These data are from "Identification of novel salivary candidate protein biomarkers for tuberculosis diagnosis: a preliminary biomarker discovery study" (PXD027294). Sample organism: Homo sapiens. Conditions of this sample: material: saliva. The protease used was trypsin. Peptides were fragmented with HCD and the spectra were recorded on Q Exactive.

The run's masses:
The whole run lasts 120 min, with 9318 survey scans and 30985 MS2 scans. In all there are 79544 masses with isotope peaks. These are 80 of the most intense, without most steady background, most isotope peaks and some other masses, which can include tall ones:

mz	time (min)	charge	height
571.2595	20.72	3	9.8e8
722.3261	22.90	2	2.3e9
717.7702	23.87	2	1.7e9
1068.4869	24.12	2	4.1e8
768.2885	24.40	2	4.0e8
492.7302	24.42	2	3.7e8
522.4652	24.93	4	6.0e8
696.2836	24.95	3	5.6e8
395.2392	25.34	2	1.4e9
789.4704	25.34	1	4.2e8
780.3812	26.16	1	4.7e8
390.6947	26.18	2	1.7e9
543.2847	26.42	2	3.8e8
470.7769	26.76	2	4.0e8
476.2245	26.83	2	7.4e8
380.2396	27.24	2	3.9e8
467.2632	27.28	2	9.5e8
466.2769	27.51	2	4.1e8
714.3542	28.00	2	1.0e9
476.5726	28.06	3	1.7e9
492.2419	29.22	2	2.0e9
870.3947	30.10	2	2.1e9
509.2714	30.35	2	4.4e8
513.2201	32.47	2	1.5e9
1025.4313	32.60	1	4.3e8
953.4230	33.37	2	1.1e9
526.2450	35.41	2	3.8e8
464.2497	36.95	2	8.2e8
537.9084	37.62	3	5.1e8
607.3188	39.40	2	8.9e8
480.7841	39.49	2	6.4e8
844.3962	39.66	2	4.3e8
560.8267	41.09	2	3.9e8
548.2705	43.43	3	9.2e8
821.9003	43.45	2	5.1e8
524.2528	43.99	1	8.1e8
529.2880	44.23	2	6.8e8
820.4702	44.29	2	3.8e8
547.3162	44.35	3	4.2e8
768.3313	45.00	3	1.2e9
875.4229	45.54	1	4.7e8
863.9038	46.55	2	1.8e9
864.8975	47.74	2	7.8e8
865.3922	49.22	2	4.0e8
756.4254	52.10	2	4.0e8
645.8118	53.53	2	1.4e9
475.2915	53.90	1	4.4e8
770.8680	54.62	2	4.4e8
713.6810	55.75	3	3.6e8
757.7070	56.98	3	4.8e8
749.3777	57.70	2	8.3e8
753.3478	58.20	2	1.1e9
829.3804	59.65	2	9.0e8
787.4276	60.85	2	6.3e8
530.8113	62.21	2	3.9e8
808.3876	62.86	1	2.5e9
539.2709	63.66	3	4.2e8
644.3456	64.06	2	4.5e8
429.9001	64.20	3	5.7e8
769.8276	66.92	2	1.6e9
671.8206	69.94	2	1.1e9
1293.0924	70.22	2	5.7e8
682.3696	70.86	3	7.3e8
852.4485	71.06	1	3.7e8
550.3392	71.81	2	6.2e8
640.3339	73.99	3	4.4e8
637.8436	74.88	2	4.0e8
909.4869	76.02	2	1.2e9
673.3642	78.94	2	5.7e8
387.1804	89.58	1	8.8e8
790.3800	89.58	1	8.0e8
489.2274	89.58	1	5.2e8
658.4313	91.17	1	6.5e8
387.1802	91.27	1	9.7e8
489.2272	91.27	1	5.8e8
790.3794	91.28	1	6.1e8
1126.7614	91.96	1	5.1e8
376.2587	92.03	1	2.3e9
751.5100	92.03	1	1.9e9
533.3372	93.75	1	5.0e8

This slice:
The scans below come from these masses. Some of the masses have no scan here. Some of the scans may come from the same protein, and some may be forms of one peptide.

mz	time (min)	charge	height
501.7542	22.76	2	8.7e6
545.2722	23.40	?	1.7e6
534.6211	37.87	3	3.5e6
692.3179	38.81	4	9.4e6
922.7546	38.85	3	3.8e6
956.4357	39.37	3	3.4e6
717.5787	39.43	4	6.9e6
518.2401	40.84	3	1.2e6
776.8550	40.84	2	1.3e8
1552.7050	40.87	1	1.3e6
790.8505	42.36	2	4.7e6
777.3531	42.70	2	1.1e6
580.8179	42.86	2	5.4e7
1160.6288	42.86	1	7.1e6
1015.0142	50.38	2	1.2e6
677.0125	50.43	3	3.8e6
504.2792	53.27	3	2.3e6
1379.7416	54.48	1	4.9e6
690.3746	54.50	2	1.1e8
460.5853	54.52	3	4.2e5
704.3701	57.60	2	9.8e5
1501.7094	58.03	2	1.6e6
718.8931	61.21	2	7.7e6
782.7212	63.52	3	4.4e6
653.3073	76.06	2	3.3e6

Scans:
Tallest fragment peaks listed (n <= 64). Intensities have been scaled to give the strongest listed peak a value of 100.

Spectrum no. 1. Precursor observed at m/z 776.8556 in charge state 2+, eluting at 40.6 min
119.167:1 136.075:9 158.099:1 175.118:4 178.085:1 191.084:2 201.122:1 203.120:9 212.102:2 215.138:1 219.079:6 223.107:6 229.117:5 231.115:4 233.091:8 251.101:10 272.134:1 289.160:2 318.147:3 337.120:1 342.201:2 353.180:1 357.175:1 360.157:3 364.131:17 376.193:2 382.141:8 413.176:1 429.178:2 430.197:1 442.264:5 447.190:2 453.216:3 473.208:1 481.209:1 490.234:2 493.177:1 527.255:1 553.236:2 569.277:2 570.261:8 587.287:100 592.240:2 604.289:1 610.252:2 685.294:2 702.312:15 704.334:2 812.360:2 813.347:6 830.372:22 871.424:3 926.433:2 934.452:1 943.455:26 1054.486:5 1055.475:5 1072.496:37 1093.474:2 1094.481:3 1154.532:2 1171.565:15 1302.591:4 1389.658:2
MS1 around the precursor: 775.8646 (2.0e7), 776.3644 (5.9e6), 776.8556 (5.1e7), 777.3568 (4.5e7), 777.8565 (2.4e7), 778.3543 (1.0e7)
Suggested sequence: YSMVELQDPNSNR [99%]
Source protein: Alpha-2-macroglobulin-like protein 1 (A2ML1, A8K2U0)
Peak assignments: 136.075: Imm-Y; 175.118: y1; 191.084: internal SM-28; 201.122: internal VE-28; 203.120: internal MV-28; 212.102: internal PN; 219.079: internal SM; 223.107: a2; 229.117: internal VE; 231.115: internal MV; 233.091: b2-18; 251.101: b2; 272.134: y2-17; 289.160: y2; 318.147: internal SMV; 342.201: internal VEL; 357.175: internal LQD; 360.157: internal MVE; 364.131: b3-18; 376.193: y3; 382.141: b3; 413.176: internal PNSN; 447.190: internal SMVE; 453.216: a4; 473.208: y4-17; 481.209: b4; 490.234: y4; 569.277: y5-18; 570.261: y5-17; 587.287: y5; 592.240: b5-18; 610.252: b5; 702.312: y6; 812.360: y7-18; 813.347: y7-17; 830.372: y7; 926.433: y8-17; 943.455: y8; 1054.486: y9-18; 1055.475: y9-17; 1072.496: y9; 1154.532: y10-17; 1171.565: y10

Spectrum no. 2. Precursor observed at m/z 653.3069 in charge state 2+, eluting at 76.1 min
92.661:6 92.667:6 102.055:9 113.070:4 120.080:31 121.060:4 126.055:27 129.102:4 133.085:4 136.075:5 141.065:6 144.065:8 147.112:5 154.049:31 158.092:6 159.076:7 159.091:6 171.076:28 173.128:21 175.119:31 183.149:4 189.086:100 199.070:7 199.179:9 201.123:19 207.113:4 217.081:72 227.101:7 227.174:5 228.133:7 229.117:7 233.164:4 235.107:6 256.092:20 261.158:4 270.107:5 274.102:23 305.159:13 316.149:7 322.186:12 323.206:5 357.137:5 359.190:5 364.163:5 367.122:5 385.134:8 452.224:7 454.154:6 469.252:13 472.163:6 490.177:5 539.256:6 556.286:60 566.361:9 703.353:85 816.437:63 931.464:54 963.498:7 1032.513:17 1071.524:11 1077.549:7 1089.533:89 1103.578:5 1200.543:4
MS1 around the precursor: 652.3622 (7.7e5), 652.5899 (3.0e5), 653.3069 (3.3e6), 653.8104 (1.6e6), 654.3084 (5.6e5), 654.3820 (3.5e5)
Suggested sequence: SEGTDLFSFFR [99%]
Source protein: Alpha-2-macroglobulin-like protein 1 (A2ML1, A8K2U0)
Peak assignments: 102.055: Imm-E; 120.080: Imm-F; 141.065: internal GT-18; 158.092: y1-17; 159.076: internal GT; 175.119: y1; 189.086: a2; 199.070: b2-18; 201.123: internal DL-28; 207.113: internal FS-28; 217.081: b2; 229.117: internal DL; 233.164: internal LF-28; 235.107: internal FS; 256.092: b3-18; 261.158: internal LF; 274.102: b3; 305.159: y2-17; 322.186: y2; 357.137: b4-18; 452.224: y3-17; 469.252: y3; 472.163: b5-18; 490.177: b5; 539.256: y4-17; 556.286: y4; 703.353: y5; 816.437: y6; 931.464: y7; 1032.513: y8; 1071.524: y9-18; 1089.533: y9

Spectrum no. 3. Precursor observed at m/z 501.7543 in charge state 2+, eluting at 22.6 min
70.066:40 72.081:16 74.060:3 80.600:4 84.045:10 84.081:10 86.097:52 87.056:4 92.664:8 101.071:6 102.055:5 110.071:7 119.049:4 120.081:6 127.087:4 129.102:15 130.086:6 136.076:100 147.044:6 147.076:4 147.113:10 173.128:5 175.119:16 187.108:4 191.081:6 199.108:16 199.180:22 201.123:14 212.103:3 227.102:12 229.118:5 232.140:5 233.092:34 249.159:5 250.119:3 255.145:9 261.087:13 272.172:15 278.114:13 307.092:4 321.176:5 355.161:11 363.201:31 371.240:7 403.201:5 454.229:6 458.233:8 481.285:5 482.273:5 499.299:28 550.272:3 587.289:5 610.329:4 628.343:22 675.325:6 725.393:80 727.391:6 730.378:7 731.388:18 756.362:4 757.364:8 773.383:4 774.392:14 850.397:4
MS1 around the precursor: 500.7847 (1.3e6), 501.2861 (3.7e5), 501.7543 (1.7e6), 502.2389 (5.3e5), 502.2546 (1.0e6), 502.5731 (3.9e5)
Suggested sequence: YNPEQVPR [99%]
Source protein: Alpha-2-macroglobulin-like protein 1 (A2ML1, A8K2U0)
Peak assignments: 70.066: Imm-P; 72.081: Imm-V; 84.045: Imm-E-18; 87.056: Imm-N; 101.071: Imm-Q; 102.055: Imm-E; 136.076: Imm-Y; 175.119: y1; 199.108: internal PE-28; 212.103: internal NP; 227.102: internal PE; 250.119: a2; 255.145: y2-17; 261.087: b2-17; 272.172: y2; 278.114: b2; 355.161: internal PEQ; 363.201: y6^2; 371.240: y3; 454.229: internal PEQV; 481.285: y4-18; 482.273: y4-17; 499.299: y4; 610.329: y5-18; 628.343: y5; 725.393: y6

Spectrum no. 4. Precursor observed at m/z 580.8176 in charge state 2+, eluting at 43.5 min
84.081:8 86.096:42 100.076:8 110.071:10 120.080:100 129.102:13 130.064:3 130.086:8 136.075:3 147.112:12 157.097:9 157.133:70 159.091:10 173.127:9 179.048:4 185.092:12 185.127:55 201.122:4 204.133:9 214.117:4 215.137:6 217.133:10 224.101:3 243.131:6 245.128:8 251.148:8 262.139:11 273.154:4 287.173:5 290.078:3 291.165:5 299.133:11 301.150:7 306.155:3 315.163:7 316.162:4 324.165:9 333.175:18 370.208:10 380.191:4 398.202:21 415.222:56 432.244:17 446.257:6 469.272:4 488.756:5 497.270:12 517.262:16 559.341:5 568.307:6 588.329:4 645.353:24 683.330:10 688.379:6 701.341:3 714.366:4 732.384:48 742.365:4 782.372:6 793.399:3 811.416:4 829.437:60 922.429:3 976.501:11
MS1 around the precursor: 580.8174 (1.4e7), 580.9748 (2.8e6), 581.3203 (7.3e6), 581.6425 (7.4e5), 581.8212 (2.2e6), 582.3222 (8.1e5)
Suggested sequence: AIFPSGGVVADK [99%]
Source protein: Alpha-2-macroglobulin-like protein 1 (A2ML1, A8K2U0)
Peak assignments: 84.081: Imm-K-17; 86.096: Imm-L/I; 120.080: Imm-F; 129.102: y1-18; 130.086: y1-17; 147.112: y1; 157.097: internal GV; 157.133: a2; 185.092: internal PS; 185.127: b2; 214.117: internal GGV; 217.133: internal FP-28; 245.128: internal FP; 262.139: y2; 299.133: internal PSGG; 301.150: internal SGGV; 315.163: y3-18; 333.175: y3; 398.202: internal PSGGV; 415.222: y9^2; 432.244: y4; 488.756: y10^2; 497.270: internal PSGGVV; 588.329: y6; 645.353: y7; 732.384: y8; 829.437: y9; 976.501: y10

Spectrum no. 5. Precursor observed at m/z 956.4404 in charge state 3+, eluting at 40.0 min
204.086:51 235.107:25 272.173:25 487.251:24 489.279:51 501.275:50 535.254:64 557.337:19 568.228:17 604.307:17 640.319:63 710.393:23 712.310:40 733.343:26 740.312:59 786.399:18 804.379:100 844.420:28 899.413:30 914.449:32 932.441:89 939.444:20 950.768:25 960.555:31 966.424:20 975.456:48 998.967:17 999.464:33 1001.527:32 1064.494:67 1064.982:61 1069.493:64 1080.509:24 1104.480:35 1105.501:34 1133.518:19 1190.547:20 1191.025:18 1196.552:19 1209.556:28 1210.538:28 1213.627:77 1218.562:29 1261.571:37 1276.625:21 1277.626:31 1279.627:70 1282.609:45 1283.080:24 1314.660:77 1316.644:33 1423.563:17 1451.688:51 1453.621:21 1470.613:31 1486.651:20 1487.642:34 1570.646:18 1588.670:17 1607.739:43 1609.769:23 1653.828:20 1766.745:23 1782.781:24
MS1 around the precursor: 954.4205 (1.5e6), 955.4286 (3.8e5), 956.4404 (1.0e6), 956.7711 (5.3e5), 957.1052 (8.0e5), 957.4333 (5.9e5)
Suggested sequence: TAMGAGGGHPEAFESSTPLHQAEDSQVR [90%]
Source protein: Alpha-2-macroglobulin-like protein 1 (A2ML1, A8K2U0)
Peak assignments: 489.279: y4; 535.254: y9^2; 604.307: y5; 640.319: y11^2; 733.343: y6; 740.312: b9; 804.379: y7; 914.449: y8-18; 932.441: y8; 950.768: p-17^3; 966.424: b11; 1064.494: y19^2; 1069.493: y9; 1209.556: y23-18^2; 1218.562: y23^2; 1279.627: y11; 1282.609: y25^2; 1487.642: b16; 1570.646: b17-18; 1588.670: b17

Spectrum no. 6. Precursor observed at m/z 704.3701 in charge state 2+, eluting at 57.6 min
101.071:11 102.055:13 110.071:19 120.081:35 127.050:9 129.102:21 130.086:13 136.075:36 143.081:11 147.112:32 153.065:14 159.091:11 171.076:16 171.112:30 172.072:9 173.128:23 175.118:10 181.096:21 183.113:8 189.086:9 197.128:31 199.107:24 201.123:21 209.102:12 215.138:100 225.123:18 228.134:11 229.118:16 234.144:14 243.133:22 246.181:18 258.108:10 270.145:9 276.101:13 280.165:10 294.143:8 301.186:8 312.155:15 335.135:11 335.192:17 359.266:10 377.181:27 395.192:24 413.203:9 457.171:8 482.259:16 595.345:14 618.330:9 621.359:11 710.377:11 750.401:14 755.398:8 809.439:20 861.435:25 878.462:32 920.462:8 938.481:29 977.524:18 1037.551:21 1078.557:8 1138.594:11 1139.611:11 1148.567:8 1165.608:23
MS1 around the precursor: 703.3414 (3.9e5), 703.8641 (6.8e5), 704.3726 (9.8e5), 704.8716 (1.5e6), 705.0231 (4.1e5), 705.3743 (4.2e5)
Suggested sequence: ELSTVQES(+27.99)FLVK [85%]
Source protein: Alpha-2-macroglobulin-like protein 1 (A2ML1, A8K2U0)
Peak assignments: 101.071: Imm-Q; 102.055: a1; 120.081: Imm-F; 129.102: y1-18; 130.086: y1-17; 147.112: y1; 215.138: a2; 225.123: b2-18; 243.133: b2; 246.181: y2; 312.155: b3-18; 359.266: y3; 413.203: b4-18; 621.359: y5; 750.401: y6; 861.435: y7-17; 878.462: y7; 977.524: y8; 1148.567: y10-17; 1165.608: y10

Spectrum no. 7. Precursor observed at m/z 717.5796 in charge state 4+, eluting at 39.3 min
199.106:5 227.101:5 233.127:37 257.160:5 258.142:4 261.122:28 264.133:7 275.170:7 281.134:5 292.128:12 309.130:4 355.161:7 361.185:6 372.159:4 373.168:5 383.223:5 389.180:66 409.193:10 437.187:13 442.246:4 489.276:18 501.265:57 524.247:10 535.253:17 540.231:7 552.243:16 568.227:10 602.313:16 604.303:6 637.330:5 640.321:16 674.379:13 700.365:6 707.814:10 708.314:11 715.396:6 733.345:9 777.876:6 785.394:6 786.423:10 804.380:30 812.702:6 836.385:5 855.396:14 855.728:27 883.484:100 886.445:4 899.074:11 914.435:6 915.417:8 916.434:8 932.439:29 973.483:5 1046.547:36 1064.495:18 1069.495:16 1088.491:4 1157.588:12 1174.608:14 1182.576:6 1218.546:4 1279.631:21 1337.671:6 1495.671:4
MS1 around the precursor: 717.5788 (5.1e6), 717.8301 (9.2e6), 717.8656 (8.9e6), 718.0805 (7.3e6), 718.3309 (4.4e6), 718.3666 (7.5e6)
The same neutral mass as scan 5, at another charge. Recurring here: scan 5's y7, y8, y9, y9^2, y11, y11^2, y19^2 and y23^2.
Suggested sequence: TAMGAGGGHPEAFESSTPLHQAEDSQVR [99%]
Source protein: Alpha-2-macroglobulin-like protein 1 (A2ML1, A8K2U0)
Peak assignments: 257.160: y2-17; 309.130: internal GGGH; 373.168: internal SSTP; 489.276: y4; 535.253: y9^2; 604.303: y5; 640.321: y11^2; 733.345: y6; 777.876: y14^2; 804.380: y7; 812.702: y23^3; 836.385: y24^3; 855.396: y25^3; 855.728: y25^3 13C; 899.074: y26^3; 914.435: y8-18; 915.417: y8-17; 932.439: y8; 1064.495: y19^2; 1069.495: y9; 1182.576: y10; 1218.546: y23^2; 1279.631: y11

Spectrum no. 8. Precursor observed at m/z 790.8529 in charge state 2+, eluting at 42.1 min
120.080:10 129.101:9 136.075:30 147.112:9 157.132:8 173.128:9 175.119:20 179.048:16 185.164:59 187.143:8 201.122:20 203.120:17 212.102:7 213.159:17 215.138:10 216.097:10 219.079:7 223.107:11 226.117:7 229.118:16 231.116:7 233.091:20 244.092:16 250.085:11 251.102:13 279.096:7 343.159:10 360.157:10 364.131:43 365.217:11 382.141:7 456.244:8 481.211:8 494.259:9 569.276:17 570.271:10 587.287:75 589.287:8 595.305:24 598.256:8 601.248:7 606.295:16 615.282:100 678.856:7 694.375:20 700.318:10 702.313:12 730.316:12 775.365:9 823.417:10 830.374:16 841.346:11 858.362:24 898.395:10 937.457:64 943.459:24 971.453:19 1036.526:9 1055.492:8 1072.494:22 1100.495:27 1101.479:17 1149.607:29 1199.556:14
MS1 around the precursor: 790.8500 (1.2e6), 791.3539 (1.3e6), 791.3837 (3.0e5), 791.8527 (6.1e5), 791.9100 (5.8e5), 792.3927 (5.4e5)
Compared with scan 1, this peptide measures about 27.99 Da heavier. The peaks in common include that scan's b2, b3, b4 and y1. Shifted by that mass: scan 1's y5 to 615.282, y6 to 730.316, y7 to 858.362, y8 to 971.453, y9 to 1100.495.
Suggested sequence: YSMVELQDPNS(+27.99)NR [85%]
Source protein: Alpha-2-macroglobulin-like protein 1 (A2ML1, A8K2U0)
Peak assignments: 136.075: Imm-Y; 175.119: y1; 223.107: a2; 233.091: b2-18; 251.102: b2; 360.157: internal MVE; 364.131: b3-18; 382.141: b3; 481.211: b4; 598.256: y5-17; 615.282: y5; 700.318: y12-18^2; 730.316: y6; 841.346: y7-17; 858.362: y7; 971.453: y8; 1100.495: y9; 1199.556: y10

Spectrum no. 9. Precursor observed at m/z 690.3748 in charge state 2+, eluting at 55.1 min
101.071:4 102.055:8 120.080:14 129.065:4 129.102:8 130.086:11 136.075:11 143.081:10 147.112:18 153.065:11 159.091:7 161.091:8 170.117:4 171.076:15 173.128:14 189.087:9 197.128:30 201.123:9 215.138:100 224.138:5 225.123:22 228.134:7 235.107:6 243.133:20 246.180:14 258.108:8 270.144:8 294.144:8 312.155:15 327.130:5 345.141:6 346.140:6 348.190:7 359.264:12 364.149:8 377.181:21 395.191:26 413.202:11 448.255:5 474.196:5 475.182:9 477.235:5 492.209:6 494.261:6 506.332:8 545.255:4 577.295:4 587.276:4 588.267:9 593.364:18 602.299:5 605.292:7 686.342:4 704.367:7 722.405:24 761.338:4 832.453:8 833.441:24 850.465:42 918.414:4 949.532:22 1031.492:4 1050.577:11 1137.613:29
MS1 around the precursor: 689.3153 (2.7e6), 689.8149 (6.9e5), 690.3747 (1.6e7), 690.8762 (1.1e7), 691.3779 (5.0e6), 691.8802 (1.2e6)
Against scan 6, the neutral mass is about 27.99 Da lighter. The peaks in common include that scan's b2, y1, y2 and y3. Moved by the same mass: that scan's y5 to 593.364, y6 to 722.405, y7 to 850.465, y8 to 949.532, y10 to 1137.613.
Suggested sequence: ELSTVQESFLVK [99%]
Source protein: Alpha-2-macroglobulin-like protein 1 (A2ML1, A8K2U0)
Peak assignments: 101.071: Imm-Q; 102.055: a1; 120.080: Imm-F; 129.102: y1-18; 130.086: y1-17; 147.112: y1; 161.091: internal ST-28; 171.076: internal ST-18; 173.128: internal LS-28; 189.087: internal ST; 201.123: internal LS; 215.138: a2; 225.123: b2-18; 228.134: internal VQ; 235.107: internal SF; 243.133: b2; 246.180: y2; 258.108: internal QE; 312.155: b3-18; 327.130: internal QES-18; 345.141: internal QES; 346.140: internal ESF-18; 348.190: internal SFL; 359.264: y3; 364.149: internal ESF; 413.202: b4-18; 477.235: internal ESFL; 492.209: internal QESF; 506.332: y4; 593.364: y5; 722.405: y6; 832.453: y7-18; 833.441: y7-17; 850.465: y7; 949.532: y8; 1050.577: y9; 1137.613: y10

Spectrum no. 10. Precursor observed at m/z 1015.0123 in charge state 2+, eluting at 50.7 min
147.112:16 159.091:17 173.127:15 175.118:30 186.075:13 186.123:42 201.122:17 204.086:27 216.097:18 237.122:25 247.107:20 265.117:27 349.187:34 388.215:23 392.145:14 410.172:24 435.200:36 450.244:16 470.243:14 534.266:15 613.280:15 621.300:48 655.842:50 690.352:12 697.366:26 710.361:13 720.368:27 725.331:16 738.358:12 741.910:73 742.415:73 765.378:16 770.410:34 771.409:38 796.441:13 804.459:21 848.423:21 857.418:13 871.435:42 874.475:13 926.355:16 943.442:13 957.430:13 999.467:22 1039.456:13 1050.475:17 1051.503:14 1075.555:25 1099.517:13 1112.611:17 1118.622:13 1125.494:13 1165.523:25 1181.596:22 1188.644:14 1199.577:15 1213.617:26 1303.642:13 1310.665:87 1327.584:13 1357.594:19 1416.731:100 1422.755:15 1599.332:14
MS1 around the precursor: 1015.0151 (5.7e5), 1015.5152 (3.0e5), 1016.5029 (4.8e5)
Suggested sequence: YTYGKPMLGAVQVSVC(+57.02)QK [99%]
Source protein: Alpha-2-macroglobulin-like protein 1 (A2ML1, A8K2U0)
Peak assignments: 147.112: y1; 237.122: a2; 247.107: b2-18; 265.117: b2; 349.187: internal YGK; 410.172: b3-18; 435.200: y3; 470.243: internal PMLGA; 534.266: y4; 621.300: y5; 720.368: y6; 848.423: y7; 1075.555: y10; 1181.596: b11; 1188.644: y11; 1416.731: y13

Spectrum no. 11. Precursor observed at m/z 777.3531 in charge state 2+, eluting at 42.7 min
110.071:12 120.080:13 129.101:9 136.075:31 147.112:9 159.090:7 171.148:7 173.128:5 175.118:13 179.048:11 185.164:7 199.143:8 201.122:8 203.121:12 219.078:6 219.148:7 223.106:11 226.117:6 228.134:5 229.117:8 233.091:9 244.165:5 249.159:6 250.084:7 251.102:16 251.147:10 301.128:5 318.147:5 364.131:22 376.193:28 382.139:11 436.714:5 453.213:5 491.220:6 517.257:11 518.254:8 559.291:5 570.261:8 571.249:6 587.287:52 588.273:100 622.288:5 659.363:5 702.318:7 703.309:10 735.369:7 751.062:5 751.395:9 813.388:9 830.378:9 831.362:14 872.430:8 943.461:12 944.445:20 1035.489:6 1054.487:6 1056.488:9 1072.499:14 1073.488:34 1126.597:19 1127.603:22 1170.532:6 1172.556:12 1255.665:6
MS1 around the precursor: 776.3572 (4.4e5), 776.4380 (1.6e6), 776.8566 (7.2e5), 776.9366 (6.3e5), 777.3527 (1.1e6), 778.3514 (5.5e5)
Compared with scan 1, the neutral mass is about 1.00 Da heavier. The peaks in common include that scan's b2, b3, y1 and y3. Shifted by that mass: that scan's y4 to 491.220, y5 to 588.273, y6 to 703.309, y7 to 831.362, y8 to 944.445.
Suggested sequence: YSMVELQDPN(+0.98)SNR [75%]; alternatively YSMVELQDPNSN(+0.98)R [5%]
Source protein: Alpha-2-macroglobulin-like protein 1 (A2ML1, A8K2U0)
Peak assignments, assuming the first: 136.075: Imm-Y; 175.118: y1; 201.122: internal VE-28; 219.078: internal SM; 223.106: a2; 229.117: internal VE; 233.091: b2-18; 251.102: b2; 318.147: internal SMV; 364.131: b3-18; 376.193: y3; 382.139: b3; 491.220: y4; 570.261: y5-18; 571.249: y5-17; 588.273: y5; 703.309: y6; 831.362: y7; 944.445: y8; 1073.488: y9; 1172.556: y10

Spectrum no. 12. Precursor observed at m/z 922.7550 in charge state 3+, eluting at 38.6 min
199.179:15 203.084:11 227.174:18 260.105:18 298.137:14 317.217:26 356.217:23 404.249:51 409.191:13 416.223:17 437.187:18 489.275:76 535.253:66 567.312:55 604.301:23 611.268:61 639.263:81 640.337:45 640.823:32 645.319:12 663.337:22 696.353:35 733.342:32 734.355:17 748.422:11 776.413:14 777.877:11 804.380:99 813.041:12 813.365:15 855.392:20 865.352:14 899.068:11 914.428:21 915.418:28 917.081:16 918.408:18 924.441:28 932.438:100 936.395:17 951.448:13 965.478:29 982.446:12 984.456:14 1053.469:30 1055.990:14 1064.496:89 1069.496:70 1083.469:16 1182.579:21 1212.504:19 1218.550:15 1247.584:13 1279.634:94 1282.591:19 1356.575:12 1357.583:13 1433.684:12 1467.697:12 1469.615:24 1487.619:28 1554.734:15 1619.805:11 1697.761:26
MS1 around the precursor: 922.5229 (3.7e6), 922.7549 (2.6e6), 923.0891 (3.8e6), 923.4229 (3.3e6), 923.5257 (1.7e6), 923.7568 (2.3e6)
Compared with scan 7, this peptide measures about 101.05 Da lighter. Recurring here: scan 7's y9^2, y10, y11, y14^2, y19^2, y23^2, y25^3 and y26^3.
Suggested sequence: AMGAGGGHPEAFESSTPLHQAEDSQVR [99%]
Source protein: Alpha-2-macroglobulin-like protein 1 (A2ML1, A8K2U0)
Peak assignments: 203.084: b2; 260.105: b3; 298.137: internal PEA; 489.275: y4; 535.253: y9^2; 604.301: y5; 611.268: a8; 639.263: b8; 733.342: y6; 734.355: y13^2; 777.877: y14^2; 804.380: y7; 855.392: y25^3; 865.352: b10; 899.068: y26^3; 914.428: y8-18; 915.418: y8-17; 917.081: p-17^3; 932.438: y8; 936.395: b11; 951.448: y17^2; 1055.990: y19-17^2; 1064.496: y19^2; 1069.496: y9; 1083.469: b12; 1182.579: y10; 1212.504: b13; 1218.550: y23^2; 1279.634: y11; 1282.591: y25^2; 1467.697: y13; 1469.615: b16-18; 1487.619: b16; 1554.734: y14; 1697.761: b18

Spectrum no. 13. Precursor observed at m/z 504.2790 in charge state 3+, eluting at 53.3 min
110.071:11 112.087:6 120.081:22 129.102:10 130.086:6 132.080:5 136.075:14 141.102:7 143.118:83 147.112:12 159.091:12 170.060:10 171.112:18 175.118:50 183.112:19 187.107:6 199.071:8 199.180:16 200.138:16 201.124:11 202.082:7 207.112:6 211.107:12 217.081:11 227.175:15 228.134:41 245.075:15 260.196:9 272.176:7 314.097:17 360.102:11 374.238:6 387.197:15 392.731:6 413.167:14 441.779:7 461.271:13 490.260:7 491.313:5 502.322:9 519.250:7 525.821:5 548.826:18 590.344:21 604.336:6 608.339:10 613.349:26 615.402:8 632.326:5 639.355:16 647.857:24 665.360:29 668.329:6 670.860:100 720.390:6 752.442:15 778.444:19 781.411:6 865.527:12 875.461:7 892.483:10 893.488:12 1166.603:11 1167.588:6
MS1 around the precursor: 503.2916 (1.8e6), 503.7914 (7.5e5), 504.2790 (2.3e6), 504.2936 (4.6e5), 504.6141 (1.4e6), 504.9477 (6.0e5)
Suggested sequence: AVDES(+27.99)VLLLRPDR [90%]
Source protein: Alpha-2-macroglobulin-like protein 1 (A2ML1, A8K2U0)
Peak assignments: 112.087: Imm-R-17; 143.118: a2; 171.112: b2; 175.118: y1; 360.102: internal DES(+27.99); 387.197: y3; 441.779: y7^2; 491.313: y8^2; 548.826: y9^2; 604.336: y10-18^2; 613.349: y10^2; 639.355: y5-17; 670.860: y11^2; 720.390: y12^2; 752.442: y6-17; 865.527: y7-17

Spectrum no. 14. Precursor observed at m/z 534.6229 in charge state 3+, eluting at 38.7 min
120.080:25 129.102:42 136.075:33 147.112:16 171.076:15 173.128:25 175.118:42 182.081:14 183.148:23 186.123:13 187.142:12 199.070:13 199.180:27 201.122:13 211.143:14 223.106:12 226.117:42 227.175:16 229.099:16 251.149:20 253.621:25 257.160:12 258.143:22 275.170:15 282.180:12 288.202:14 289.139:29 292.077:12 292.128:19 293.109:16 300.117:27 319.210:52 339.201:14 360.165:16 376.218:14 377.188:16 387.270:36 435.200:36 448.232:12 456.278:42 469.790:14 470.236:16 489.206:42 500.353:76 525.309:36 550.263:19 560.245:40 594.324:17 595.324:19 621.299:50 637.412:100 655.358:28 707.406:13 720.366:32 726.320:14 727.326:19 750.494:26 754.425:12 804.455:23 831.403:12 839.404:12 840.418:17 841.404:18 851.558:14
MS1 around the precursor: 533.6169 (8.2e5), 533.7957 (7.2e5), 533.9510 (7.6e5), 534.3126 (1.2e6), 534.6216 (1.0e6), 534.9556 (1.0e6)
Relative to scan 10, this peptide measures about 427.16 Da lighter. Recurring here: that scan's y1, y3, y5 and y6. Shifted by that mass: scan 10's b11 to 754.425 (b8 here).
Suggested sequence: GKPMLGAVQVSVC(+57.02)QK [99%]
Source protein: Alpha-2-macroglobulin-like protein 1 (A2ML1, A8K2U0)
Peak assignments: 129.102: y1-18; 147.112: y1; 186.123: b2; 257.160: y2-18; 258.143: y2-17; 275.170: y2; 435.200: y3; 621.299: y5; 655.358: b7; 720.366: y6; 754.425: b8; 831.403: y7-17

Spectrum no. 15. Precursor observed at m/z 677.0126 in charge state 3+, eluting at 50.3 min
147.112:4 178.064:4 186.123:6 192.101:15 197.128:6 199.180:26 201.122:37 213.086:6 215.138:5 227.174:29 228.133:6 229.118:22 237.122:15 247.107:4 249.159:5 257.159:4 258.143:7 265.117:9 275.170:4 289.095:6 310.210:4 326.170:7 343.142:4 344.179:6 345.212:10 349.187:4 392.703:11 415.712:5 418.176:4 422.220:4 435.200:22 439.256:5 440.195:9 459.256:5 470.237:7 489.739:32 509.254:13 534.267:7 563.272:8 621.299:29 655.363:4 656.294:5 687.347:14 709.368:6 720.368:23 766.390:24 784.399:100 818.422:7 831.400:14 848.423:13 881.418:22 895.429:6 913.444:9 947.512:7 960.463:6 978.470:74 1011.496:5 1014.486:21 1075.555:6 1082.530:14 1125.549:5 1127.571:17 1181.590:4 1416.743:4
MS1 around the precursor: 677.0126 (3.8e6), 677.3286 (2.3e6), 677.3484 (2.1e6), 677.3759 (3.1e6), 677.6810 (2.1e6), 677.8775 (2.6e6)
The same neutral mass as scan 10, in a different charge state and at about the same time. Shared peaks include that scan's b11, y1, y3, y4, y5, y6, y7 and y10.
Suggested sequence: YTYGKPMLGAVQVSVC(+57.02)QK [99%]
Source protein: Alpha-2-macroglobulin-like protein 1 (A2ML1, A8K2U0)
Peak assignments: 147.112: y1; 228.133: internal GAV; 237.122: a2; 247.107: b2-18; 257.159: y2-18; 258.143: y2-17; 265.117: b2; 275.170: y2; 349.187: internal YGK; 415.712: y7-18^2; 418.176: y3-17; 435.200: y3; 534.267: y4; 621.299: y5; 720.368: y6; 831.400: y7-17; 848.423: y7; 1011.496: b9; 1075.555: y10; 1082.530: b10; 1181.590: b11

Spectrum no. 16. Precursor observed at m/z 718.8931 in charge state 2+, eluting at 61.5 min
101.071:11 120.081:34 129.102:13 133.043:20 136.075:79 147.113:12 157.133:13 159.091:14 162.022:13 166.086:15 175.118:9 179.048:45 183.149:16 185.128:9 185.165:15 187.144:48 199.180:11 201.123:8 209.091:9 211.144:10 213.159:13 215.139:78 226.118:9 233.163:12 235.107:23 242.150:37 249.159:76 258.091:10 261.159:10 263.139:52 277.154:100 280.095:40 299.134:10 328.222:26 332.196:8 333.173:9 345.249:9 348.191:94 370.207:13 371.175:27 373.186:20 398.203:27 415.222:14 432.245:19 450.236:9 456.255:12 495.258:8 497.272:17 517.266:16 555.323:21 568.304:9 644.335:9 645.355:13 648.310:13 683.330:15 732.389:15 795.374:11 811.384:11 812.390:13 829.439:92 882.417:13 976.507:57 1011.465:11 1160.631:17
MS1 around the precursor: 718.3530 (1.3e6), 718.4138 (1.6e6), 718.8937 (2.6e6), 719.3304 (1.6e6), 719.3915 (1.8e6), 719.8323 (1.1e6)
Against scan 4, the neutral mass is about 276.15 Da heavier. Recurring here: that scan's y1, y3, y4, y7, y8, y9, y9^2 and y10.
Suggested sequence: IYAIFPSGGVVADK [99%]
Source protein: Alpha-2-macroglobulin-like protein 1 (A2ML1, A8K2U0)
Peak assignments: 120.081: Imm-F; 129.102: y1-18; 136.075: Imm-Y; 147.113: y1; 157.133: internal AI-28; 185.128: internal AI; 233.163: internal IF-28; 235.107: internal YA; 249.159: a2; 261.159: internal IF; 277.154: b2; 299.134: internal PSGG; 332.196: internal AIF; 333.173: y3; 348.191: b3; 398.203: internal PSGGV; 415.222: y9^2; 432.245: y4; 495.258: internal YAIF; 497.272: internal PSGGVV; 645.355: y7; 732.389: y8; 829.439: y9; 976.507: y10; 1160.631: y12

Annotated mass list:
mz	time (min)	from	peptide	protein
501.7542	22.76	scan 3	YNPEQVPR	A2ML1
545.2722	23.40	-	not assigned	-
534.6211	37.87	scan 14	GKPMLGAVQVSVC(+57.02)QK	A2ML1
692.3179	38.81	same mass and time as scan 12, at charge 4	AMGAGGGHPEAFESSTPLHQAEDSQVR	A2ML1
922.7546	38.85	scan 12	AMGAGGGHPEAFESSTPLHQAEDSQVR	A2ML1
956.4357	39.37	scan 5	TAMGAGGGHPEAFESSTPLHQAEDSQVR	A2ML1
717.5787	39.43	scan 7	TAMGAGGGHPEAFESSTPLHQAEDSQVR	A2ML1
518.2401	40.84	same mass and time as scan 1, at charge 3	YSMVELQDPNSNR	A2ML1
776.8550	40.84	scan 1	YSMVELQDPNSNR	A2ML1
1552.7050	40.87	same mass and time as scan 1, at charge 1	YSMVELQDPNSNR	A2ML1
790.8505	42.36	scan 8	YSMVELQDPNS(+27.99)NR	A2ML1
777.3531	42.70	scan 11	YSMVELQDPN(+0.98)SNR (site uncertain)	A2ML1
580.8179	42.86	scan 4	AIFPSGGVVADK	A2ML1
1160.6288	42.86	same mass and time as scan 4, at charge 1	AIFPSGGVVADK	A2ML1
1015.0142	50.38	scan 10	YTYGKPMLGAVQVSVC(+57.02)QK	A2ML1
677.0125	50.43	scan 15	YTYGKPMLGAVQVSVC(+57.02)QK	A2ML1
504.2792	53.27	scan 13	AVDES(+27.99)VLLLRPDR	A2ML1
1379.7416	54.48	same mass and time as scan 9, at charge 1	ELSTVQESFLVK	A2ML1
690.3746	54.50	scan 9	ELSTVQESFLVK	A2ML1
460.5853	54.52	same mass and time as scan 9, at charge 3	ELSTVQESFLVK	A2ML1
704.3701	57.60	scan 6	ELSTVQES(+27.99)FLVK	A2ML1
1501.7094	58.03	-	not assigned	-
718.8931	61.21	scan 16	IYAIFPSGGVVADK	A2ML1
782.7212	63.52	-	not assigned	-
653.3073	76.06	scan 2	SEGTDLFSFFR	A2ML1

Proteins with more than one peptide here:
- Scans 1, 2, 3, 4, 5, 6, 7, 8, 9, 10, 11, 12, 13, 14, 15 and 16: 11 peptides of Alpha-2-macroglobulin-like protein 1 (A2ML1, A8K2U0). These scans cover residues 155-167, 228-239, 244-261, 426-433, 536-549, 593-605, 666-676 and 703-730 of its 1454 residues.